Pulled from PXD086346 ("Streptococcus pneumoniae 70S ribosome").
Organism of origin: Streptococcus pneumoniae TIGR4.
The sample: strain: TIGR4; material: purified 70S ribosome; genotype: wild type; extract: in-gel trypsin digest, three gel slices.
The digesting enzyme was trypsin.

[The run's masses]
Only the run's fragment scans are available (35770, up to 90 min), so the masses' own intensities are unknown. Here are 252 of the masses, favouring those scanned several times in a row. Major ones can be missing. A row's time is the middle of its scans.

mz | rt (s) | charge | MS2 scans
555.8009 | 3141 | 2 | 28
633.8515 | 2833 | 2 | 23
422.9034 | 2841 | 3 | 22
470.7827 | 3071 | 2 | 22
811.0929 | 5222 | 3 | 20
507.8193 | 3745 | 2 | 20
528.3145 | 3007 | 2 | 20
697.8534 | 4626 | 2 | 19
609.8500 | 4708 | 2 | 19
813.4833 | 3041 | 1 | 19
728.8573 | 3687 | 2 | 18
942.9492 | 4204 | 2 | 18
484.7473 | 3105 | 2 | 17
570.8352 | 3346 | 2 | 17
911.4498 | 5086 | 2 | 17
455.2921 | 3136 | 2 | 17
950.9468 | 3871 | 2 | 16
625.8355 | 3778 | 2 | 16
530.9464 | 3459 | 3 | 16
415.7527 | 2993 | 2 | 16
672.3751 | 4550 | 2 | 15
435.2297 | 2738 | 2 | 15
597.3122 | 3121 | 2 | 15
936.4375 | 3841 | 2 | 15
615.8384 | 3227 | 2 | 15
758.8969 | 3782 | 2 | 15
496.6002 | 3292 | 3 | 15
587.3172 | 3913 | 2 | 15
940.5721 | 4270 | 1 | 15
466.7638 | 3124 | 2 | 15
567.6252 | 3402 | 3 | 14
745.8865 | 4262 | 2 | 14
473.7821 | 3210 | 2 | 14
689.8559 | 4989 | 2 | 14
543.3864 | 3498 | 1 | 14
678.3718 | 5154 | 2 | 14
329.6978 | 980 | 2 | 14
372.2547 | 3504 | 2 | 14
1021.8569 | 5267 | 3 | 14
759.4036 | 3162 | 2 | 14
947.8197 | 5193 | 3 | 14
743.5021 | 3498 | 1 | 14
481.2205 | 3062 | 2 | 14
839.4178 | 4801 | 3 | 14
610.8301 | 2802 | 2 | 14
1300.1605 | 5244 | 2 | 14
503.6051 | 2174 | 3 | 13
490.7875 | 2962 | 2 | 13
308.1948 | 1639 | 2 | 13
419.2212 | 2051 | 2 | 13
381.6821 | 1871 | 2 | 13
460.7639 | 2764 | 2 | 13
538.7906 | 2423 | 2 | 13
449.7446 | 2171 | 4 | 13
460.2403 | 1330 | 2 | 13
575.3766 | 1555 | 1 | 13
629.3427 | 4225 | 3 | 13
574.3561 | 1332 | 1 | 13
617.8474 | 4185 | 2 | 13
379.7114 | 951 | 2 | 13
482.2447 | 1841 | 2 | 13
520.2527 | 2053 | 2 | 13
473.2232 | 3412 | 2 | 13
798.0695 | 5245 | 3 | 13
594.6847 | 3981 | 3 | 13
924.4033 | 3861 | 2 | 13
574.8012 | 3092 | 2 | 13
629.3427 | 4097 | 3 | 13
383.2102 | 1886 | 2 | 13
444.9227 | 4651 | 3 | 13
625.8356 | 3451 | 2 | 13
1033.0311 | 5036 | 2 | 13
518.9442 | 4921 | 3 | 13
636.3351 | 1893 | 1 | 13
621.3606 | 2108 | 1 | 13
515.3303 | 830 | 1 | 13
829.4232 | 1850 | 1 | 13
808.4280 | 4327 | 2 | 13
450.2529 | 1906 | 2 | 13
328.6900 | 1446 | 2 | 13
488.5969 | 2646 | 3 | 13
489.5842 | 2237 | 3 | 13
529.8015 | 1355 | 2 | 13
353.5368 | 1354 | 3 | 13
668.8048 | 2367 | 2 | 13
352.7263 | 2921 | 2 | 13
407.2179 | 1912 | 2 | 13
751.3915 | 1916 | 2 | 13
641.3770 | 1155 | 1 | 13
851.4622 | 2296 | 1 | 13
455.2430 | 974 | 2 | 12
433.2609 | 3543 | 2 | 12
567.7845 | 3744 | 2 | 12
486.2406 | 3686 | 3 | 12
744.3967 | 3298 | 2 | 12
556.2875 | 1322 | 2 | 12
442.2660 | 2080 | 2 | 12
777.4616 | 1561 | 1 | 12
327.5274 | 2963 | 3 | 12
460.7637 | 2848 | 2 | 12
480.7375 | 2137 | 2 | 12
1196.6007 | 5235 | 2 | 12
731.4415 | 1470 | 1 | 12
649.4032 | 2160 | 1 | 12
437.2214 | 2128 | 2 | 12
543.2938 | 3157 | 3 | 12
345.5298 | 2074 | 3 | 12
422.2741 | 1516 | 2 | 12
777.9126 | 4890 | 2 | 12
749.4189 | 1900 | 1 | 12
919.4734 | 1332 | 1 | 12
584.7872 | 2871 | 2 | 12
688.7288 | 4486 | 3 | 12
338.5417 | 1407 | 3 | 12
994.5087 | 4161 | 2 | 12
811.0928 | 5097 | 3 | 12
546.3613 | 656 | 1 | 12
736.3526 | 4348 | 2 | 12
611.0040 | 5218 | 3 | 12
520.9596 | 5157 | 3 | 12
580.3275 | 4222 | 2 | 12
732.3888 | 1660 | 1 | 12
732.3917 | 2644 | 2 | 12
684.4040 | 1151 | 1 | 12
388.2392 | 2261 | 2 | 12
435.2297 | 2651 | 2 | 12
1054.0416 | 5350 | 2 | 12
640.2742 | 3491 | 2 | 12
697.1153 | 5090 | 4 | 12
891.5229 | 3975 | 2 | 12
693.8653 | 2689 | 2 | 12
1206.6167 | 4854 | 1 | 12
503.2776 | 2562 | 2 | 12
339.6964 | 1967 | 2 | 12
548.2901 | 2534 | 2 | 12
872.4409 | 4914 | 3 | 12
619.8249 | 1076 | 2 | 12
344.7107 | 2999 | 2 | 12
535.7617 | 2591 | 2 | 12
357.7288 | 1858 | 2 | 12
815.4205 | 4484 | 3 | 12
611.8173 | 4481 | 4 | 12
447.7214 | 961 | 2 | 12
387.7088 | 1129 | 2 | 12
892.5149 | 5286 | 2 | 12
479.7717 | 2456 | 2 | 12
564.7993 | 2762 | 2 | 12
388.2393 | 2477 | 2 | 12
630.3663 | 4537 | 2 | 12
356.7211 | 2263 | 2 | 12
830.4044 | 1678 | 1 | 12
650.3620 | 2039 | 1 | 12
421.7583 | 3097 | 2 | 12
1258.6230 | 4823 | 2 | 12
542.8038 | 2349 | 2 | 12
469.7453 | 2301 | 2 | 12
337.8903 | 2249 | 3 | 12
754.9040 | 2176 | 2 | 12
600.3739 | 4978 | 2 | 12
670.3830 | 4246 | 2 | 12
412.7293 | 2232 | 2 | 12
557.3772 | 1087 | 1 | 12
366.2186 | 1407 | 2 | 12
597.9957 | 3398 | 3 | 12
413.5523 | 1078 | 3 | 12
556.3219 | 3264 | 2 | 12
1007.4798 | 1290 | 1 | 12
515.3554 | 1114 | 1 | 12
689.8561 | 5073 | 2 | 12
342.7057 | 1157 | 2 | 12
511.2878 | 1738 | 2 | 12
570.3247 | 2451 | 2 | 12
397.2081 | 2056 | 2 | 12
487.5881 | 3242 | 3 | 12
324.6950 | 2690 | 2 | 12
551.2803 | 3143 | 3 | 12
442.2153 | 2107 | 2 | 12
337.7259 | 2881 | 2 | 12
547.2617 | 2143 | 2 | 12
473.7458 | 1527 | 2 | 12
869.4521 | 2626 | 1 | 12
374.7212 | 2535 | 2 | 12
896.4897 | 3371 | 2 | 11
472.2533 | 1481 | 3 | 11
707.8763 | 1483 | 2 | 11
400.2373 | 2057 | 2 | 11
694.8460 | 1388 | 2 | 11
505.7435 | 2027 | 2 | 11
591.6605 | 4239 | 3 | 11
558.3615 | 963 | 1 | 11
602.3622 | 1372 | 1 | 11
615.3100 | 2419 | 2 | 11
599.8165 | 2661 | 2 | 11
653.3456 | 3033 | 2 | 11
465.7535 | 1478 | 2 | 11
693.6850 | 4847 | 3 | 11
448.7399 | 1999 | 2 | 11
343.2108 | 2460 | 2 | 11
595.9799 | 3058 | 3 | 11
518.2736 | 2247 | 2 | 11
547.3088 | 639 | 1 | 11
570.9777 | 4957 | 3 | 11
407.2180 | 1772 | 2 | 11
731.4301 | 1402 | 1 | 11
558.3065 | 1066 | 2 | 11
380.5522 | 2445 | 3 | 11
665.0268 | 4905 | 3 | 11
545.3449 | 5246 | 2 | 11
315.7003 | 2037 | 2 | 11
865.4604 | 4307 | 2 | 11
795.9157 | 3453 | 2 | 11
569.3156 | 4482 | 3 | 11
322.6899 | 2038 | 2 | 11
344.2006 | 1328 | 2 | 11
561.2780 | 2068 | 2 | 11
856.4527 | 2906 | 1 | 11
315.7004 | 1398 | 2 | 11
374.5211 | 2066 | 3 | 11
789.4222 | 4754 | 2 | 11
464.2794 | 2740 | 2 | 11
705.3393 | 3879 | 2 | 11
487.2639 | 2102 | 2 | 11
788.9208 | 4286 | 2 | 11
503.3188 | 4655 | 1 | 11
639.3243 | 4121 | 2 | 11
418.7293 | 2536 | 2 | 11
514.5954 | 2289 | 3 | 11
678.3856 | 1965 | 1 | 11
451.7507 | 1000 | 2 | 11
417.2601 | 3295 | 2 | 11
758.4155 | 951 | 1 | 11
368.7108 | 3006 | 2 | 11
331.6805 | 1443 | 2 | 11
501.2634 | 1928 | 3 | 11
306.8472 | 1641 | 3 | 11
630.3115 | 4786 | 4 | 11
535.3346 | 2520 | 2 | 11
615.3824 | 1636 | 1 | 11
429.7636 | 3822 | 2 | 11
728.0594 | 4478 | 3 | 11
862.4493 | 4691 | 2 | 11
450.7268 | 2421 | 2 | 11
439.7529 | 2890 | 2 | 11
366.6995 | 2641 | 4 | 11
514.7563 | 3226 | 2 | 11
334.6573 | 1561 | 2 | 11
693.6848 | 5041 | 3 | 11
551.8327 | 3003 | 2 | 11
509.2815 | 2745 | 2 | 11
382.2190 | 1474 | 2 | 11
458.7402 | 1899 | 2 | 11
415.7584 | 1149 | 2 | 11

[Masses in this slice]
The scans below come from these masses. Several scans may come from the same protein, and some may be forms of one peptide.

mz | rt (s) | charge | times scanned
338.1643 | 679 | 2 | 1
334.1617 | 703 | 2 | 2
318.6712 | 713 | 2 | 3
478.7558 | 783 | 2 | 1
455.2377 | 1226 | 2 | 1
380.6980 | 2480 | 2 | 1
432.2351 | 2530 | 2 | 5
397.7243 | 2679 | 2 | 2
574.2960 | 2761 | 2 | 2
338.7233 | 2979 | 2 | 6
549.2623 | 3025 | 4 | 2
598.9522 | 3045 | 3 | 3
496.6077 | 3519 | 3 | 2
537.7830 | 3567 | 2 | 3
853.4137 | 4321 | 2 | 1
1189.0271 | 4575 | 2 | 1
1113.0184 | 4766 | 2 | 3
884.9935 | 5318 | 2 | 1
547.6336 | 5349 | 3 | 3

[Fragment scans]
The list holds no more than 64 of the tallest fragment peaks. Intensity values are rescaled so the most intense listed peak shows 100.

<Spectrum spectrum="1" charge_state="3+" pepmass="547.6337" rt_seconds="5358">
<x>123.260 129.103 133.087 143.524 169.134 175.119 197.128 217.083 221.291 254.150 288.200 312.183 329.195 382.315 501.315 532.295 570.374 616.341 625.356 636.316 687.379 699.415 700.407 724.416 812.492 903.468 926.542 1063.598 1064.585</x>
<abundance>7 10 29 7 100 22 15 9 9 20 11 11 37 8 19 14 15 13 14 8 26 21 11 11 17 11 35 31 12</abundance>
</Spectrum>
Ion assignments:
y1	175.119
y2	288.200
y4	501.315
y5	616.341
y6	687.379
b6	625.356
First choice: TPLLEALSEADNVLR (high, 99%)
From: Cell division protein FtsZ (ftsZ, A0A0H2UR32)

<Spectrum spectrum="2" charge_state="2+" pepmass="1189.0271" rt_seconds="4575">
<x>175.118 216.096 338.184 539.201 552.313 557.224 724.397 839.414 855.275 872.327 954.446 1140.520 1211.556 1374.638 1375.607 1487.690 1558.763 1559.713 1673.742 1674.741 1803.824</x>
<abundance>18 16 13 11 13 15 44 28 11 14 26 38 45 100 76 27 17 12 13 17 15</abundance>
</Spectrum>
Ion assignments:
y1	175.118
y2	338.184
y4	552.313
y6	724.397
y7	839.414
y8	954.446
y9	1140.520
y10	1211.556
y11	1374.638
y12	1487.690
y13	1558.763
y14	1673.742
b5-H2O	557.224
b8-H2O	872.327
internal TN	216.096
y14 M+1	1674.741
First choice: EETNTEDAIYAWDDTATLYR (high, 99%)
From: Competence-induced protein Ccs4 (SAMEA3309558_00273, A0A4J2DU15)

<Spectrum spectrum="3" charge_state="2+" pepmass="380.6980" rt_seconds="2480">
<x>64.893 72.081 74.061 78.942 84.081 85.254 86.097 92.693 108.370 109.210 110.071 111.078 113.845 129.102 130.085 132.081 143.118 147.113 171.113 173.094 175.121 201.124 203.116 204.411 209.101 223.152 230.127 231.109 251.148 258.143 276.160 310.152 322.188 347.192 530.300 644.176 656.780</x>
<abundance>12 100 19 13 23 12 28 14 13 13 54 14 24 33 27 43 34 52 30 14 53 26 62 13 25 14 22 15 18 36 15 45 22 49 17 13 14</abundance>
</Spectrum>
Ion assignments: nothing assigned
First choice: unknown

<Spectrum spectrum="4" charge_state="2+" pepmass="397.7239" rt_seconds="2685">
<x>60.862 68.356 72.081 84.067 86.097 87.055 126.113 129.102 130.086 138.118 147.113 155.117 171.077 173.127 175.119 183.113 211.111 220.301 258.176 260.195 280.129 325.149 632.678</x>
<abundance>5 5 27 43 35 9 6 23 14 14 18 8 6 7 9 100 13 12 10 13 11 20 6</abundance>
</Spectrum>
Ion assignments: nothing assigned
First choice: unassigned

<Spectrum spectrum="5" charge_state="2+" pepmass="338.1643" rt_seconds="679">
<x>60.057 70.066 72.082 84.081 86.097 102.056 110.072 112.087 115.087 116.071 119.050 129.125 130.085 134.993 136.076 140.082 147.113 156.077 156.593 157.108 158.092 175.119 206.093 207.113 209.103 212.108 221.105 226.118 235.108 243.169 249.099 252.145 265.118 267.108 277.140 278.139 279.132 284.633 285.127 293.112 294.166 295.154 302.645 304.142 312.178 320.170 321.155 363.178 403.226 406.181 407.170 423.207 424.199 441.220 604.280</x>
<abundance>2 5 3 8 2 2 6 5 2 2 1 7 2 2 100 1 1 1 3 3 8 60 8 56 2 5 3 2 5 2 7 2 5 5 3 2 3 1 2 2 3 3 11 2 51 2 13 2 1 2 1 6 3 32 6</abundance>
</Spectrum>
Ion assignments: nothing assigned
First choice: unidentified

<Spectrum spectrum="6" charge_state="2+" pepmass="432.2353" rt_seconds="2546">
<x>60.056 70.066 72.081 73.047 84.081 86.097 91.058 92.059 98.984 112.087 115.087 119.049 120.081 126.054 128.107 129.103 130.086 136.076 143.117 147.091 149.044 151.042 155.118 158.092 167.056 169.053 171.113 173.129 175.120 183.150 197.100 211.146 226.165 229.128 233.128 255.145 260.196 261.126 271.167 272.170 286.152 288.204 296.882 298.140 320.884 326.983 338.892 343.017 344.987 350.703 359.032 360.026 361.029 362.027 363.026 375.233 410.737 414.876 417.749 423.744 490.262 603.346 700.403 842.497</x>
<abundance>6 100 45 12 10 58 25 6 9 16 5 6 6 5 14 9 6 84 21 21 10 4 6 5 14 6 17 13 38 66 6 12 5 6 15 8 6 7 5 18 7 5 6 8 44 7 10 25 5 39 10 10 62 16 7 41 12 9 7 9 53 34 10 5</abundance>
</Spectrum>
Ion assignments:
y1	175.120
y2	288.204
y3	375.233
y4	490.262
y5	603.346
y6	700.403
y6++	350.703
b2	261.126
y1-NH3	158.092
a2	233.128
internal PI-CO	183.150
internal PI	211.146
P immonium	70.066
L/I immonium	86.097
R-NH3 immonium	112.087
Y immonium	136.076
First choice: YPIDSIR (high, 99%)
From: Competence-induced protein Ccs4 (SAMEA3309558_00273, A0A4J2DU15)

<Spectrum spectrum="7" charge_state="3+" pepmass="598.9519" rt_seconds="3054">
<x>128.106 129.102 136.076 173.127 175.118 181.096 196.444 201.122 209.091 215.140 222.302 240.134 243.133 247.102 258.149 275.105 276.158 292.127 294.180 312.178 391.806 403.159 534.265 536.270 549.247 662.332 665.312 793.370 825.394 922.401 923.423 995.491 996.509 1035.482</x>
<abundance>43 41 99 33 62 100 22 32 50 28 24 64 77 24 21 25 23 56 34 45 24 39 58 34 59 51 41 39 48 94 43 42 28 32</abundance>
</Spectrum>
Ion assignments:
y1	175.118
y2	312.178
y4	536.270
y5	665.312
y6	793.370
y7	922.401
y8	1035.482
b2-H2O	209.091
Y immonium	136.076
First choice: EPLEYQIEQESHHR (high, 99%)
From: Competence-induced protein Ccs4 (SAMEA3309558_00273, A0A4J2DU15)

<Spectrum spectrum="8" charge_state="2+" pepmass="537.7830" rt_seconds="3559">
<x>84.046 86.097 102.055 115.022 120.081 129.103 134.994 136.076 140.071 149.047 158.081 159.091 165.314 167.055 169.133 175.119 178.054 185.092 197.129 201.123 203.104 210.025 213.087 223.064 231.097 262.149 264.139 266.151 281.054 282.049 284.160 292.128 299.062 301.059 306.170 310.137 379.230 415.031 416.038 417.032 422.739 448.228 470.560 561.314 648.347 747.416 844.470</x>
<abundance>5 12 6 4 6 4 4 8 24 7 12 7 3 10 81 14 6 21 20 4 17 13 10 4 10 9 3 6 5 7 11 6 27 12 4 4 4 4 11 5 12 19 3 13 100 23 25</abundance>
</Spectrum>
Ion assignments:
y1	175.119
y2	262.149
y3	448.228
y4	561.314
y5	648.347
y6	747.416
y7	844.470
y7++	422.739
b2	231.097
b2-H2O	213.087
b3-H2O	310.137
a1	102.055
a2	203.104
internal PV-CO	169.133
internal PV	197.129
internal SL	201.123
internal PVS-H2O	266.151
internal PVS	284.160
L/I immonium	86.097
W immonium	159.091
First choice: ETPVSLWSR (high, 99%)
From: Competence-induced protein Ccs4 (SAMEA3309558_00273, A0A4J2DU15)

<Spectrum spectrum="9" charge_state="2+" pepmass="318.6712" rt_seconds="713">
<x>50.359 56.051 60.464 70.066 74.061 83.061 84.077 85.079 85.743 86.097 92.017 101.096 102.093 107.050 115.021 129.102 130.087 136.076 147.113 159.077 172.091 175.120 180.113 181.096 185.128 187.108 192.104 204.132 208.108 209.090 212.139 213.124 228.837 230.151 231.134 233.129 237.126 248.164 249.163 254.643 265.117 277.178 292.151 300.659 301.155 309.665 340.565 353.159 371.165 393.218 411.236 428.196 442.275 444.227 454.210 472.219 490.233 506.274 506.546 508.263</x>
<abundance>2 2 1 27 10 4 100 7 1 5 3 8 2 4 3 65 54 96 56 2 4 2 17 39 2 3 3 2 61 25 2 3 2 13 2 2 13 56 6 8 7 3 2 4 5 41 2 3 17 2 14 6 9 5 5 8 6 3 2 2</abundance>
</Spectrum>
Ion assignments: nothing assigned
First choice: no confident match

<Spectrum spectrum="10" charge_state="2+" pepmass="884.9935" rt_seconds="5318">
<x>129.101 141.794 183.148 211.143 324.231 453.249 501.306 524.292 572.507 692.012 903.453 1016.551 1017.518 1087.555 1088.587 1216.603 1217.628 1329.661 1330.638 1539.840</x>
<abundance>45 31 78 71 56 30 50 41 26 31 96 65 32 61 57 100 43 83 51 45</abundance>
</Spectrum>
Ion assignments:
y4	501.306
y8	903.453
y9	1016.551
y10	1087.555
y11	1216.603
y14	1539.840
First choice: KTPLLEALSEADNVLR (fairly high, 90%)
From: Cell division protein FtsZ (ftsZ, A0A0H2UR32)

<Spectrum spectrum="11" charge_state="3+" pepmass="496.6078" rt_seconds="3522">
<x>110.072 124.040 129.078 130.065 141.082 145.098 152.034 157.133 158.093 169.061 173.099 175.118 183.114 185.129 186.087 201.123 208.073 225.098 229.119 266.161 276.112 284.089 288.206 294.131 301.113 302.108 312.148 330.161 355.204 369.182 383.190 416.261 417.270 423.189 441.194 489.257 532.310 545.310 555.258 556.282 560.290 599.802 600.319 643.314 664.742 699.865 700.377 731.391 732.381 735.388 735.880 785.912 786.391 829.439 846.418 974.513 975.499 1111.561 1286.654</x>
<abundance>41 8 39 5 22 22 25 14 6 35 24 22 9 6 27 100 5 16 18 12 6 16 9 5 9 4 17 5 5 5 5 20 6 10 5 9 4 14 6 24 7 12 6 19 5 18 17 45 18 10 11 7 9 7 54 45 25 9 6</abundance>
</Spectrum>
Ion assignments:
y1	175.118
y2	288.206
y3	416.261
y7	829.439
b4	489.257
b5	560.290
y1-NH3	158.093
First choice: RGQFAVEGINQLR (fairly high, 90%)
From: Cell division protein FtsZ (ftsZ, A0A0H2UR32)

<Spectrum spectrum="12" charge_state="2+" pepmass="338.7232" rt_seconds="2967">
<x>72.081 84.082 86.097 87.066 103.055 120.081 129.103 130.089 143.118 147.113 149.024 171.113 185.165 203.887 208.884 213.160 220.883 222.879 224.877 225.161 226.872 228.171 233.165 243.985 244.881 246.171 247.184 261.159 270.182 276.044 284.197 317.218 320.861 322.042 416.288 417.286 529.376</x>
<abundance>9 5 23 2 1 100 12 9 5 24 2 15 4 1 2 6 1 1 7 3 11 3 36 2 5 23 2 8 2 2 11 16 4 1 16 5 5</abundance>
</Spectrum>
Ion assignments: nothing assigned
First choice: no peptide assigned

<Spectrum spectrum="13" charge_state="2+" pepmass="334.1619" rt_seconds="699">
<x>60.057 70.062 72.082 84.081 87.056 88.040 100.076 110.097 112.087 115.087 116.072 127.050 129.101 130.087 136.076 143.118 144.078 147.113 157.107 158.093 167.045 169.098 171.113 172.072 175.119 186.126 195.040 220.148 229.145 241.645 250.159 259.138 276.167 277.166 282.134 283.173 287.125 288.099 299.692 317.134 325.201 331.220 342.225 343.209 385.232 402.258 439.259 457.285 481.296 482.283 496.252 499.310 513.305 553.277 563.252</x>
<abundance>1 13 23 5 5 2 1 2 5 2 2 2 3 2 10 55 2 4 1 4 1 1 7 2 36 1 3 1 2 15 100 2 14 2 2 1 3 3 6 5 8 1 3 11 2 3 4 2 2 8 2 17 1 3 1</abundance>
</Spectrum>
Ion assignments: nothing assigned
First choice: no reliable match

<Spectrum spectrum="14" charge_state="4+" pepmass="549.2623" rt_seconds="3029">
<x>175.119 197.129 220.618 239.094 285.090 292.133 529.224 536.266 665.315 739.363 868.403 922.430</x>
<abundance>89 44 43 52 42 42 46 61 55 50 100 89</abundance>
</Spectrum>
Compared with scan 7, this peptide measures about 399.19 Da heavier. Shared peaks include scan 7's y1, y4 and y5.
Ion assignments:
y1	175.119
y4	536.266
y5	665.315
y7	922.430
b6	739.363
b7	868.403
First choice: ENREPLEYQIEQESHHR (fairly high, 90%)
From: Competence-induced protein Ccs4 (SAMEA3309558_00273, A0A4J2DU15)

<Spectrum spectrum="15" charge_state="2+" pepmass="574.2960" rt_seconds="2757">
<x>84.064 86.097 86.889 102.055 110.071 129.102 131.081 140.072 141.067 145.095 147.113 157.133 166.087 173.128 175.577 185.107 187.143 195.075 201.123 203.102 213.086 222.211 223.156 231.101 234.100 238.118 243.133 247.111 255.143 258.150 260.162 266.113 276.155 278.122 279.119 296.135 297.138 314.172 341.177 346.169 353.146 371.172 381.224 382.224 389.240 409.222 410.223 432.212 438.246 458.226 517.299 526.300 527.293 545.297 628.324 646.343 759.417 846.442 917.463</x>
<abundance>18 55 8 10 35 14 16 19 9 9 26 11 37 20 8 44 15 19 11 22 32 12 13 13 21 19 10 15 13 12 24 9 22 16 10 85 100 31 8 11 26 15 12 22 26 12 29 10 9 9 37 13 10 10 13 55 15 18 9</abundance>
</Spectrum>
Ion assignments:
y1	147.113
y2	276.155
y3	389.240
y5	517.299
y6	646.343
y7	759.417
y8	846.442
b2	231.101
y1-H2O	129.102
y6-H2O	628.324
b2-H2O	213.086
a1	102.055
a2	203.102
internal AIE	314.172
L/I immonium	86.097
First choice: ETASLEGAIEK (high, 99%)
From: Preprotein translocase, YajC subunit (yajC-2, A0A0H2US94)

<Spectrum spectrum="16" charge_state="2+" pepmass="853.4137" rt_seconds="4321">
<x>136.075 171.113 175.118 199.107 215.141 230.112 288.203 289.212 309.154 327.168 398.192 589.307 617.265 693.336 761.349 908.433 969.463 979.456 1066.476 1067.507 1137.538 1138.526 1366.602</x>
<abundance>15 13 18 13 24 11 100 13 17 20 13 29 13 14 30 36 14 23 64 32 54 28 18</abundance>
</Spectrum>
Ion assignments:
y1	175.118
y2	288.203
y4	589.307
y6	761.349
y7	908.433
y8	979.456
y9	1066.476
y10	1137.538
a2	215.141
internal PT-CO	171.113
internal PT	199.107
internal TQ	230.112
First choice: LEPTQASAFGDWDLR (high, 99%)
From: Cell division protein FtsZ (ftsZ, A0A0H2UR32)

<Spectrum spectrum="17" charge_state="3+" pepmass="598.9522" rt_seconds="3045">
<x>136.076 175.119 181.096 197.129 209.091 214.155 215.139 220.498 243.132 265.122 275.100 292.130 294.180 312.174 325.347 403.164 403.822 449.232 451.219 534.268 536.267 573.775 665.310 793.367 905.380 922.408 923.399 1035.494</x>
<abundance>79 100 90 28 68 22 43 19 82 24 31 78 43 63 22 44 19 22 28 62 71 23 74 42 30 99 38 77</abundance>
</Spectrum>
Same precursor as scan 7 and at about the same time. Shared peaks include that scan's y1, y2, y4, y5, y6, y7 and y8.
Ion assignments:
y1	175.119
y2	312.174
y3	449.232
y4	536.267
y5	665.310
y6	793.367
y7	922.408
y8	1035.494
y7-NH3	905.380
b2-H2O	209.091
b4-H2O	451.219
internal LE-CO	215.139
internal LE	243.132
internal YQ	292.130
Y immonium	136.076
First choice: EPLEYQIEQESHHR (high, 99%)
From: Competence-induced protein Ccs4 (SAMEA3309558_00273, A0A4J2DU15)

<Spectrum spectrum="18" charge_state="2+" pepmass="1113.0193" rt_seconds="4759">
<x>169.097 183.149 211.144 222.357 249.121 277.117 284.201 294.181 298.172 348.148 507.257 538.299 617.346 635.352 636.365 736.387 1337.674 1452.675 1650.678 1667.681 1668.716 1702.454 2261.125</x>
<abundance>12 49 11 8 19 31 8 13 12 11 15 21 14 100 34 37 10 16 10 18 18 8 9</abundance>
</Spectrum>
Ion assignments:
y2	294.181
y4	538.299
y5	635.352
b2	277.117
a2	249.121
internal AP	169.097
internal PI-CO	183.149
internal PI	211.144
First choice: FEAPISQDEDELDTPPFFK (fairly high, 90%)
From: Cell division protein FtsZ (ftsZ, A0A0H2UR32)

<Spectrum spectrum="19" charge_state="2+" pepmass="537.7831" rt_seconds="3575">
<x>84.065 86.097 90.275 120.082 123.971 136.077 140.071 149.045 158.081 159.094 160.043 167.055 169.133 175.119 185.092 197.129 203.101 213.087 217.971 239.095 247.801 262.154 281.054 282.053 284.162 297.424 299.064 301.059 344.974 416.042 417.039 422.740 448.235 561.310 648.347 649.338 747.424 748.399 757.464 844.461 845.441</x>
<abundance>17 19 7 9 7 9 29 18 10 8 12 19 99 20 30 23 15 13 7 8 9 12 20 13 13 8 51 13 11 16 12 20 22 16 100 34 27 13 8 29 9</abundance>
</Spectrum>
The same precursor as scan 8 and at about the same time. Recurring here: that scan's y1, y2, y3, y4, y5, y6, y7 and y7++.
Ion assignments:
y1	175.119
y2	262.154
y3	448.235
y4	561.310
y5	648.347
y6	747.424
y7	844.461
y7++	422.740
b2-H2O	213.087
a2	203.101
internal PVS	284.162
L/I immonium	86.097
W immonium	159.094
First choice: ETPVSLWSR (high, 99%)
From: Competence-induced protein Ccs4 (SAMEA3309558_00273, A0A4J2DU15)

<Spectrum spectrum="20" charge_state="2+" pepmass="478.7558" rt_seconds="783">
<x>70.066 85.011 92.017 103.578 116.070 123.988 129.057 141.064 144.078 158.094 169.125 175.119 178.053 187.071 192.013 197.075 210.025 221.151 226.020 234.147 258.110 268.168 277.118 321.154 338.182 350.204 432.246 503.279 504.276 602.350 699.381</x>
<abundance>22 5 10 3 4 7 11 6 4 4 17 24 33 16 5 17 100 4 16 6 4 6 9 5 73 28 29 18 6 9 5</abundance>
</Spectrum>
Ion assignments:
y2	234.147
y4	432.246
y5	503.279
y6	602.350
y7++	350.204
b2	187.071
b3	258.110
internal APV	268.168
P immonium	70.066
First choice: ADAPVAPTSK (high, 99%)
From: LiaF transmembrane domain-containing protein (SP_1914, A0A0H2URI9)

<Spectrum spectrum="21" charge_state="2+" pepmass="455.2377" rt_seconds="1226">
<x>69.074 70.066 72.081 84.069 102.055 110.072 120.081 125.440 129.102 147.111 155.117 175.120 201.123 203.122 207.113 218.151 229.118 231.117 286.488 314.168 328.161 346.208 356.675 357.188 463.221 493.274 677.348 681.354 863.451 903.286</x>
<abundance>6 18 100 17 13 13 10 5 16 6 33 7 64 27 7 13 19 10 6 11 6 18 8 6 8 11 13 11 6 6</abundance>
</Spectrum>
Ion assignments:
y1	147.111
y2	218.151
y4	346.208
y5	493.274
y7	681.354
b2	229.118
y1-H2O	129.102
a2	201.123
V immonium	72.081
E immonium	102.055
F immonium	120.081
First choice: VETSFGAAK (high, 99%)
From: LiaF transmembrane domain-containing protein (SP_1914, A0A0H2URI9)

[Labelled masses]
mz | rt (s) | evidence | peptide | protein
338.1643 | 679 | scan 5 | unassigned | -
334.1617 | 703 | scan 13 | unassigned | -
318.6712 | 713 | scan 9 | unassigned | -
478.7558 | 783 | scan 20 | ADAPVAPTSK | LiaF transmembrane domain-containing protein (A0A0H2URI9)
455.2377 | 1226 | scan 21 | VETSFGAAK | LiaF transmembrane domain-containing protein (A0A0H2URI9)
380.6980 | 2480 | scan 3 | unassigned | -
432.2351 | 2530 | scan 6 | YPIDSIR | Competence-induced protein Ccs4 (A0A4J2DU15)
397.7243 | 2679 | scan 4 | unassigned | -
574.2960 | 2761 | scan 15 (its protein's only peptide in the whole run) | ETASLEGAIEK | yajC-2 (rests on one peptide)
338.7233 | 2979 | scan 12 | unassigned | -
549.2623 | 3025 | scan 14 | ENREPLEYQIEQESHHR | Competence-induced protein Ccs4 (A0A4J2DU15)
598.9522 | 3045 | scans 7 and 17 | EPLEYQIEQESHHR | Competence-induced protein Ccs4 (A0A4J2DU15)
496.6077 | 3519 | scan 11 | RGQFAVEGINQLR | ftsZ
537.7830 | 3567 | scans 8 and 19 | ETPVSLWSR | Competence-induced protein Ccs4 (A0A4J2DU15)
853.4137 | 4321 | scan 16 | LEPTQASAFGDWDLR | ftsZ
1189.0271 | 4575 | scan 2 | EETNTEDAIYAWDDTATLYR | Competence-induced protein Ccs4 (A0A4J2DU15)
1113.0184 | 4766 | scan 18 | FEAPISQDEDELDTPPFFK | ftsZ
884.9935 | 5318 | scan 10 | KTPLLEALSEADNVLR | ftsZ
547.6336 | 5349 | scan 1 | TPLLEALSEADNVLR | ftsZ

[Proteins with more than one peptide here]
- Scans 1, 10, 11, 16 and 18: 5 peptides of Cell division protein FtsZ (ftsZ, A0A0H2UR32). These scans cover residues 144-156, 177-192, 367-381 and 399-417 of its 419 residues.
- Scans 2, 6, 7, 8, 14, 17 and 19: 5 peptides of Competence-induced protein Ccs4 (SAMEA3309558_00273, A0A4J2DU15). These scans cover residues 13-29, 262-268, 367-375 and 419-438 of its 512 residues.
- Scans 20 and 21: 2 peptides of LiaF transmembrane domain-containing protein (SP_1914, A0A0H2URI9). These scans cover residues 187-205 of its 224 residues.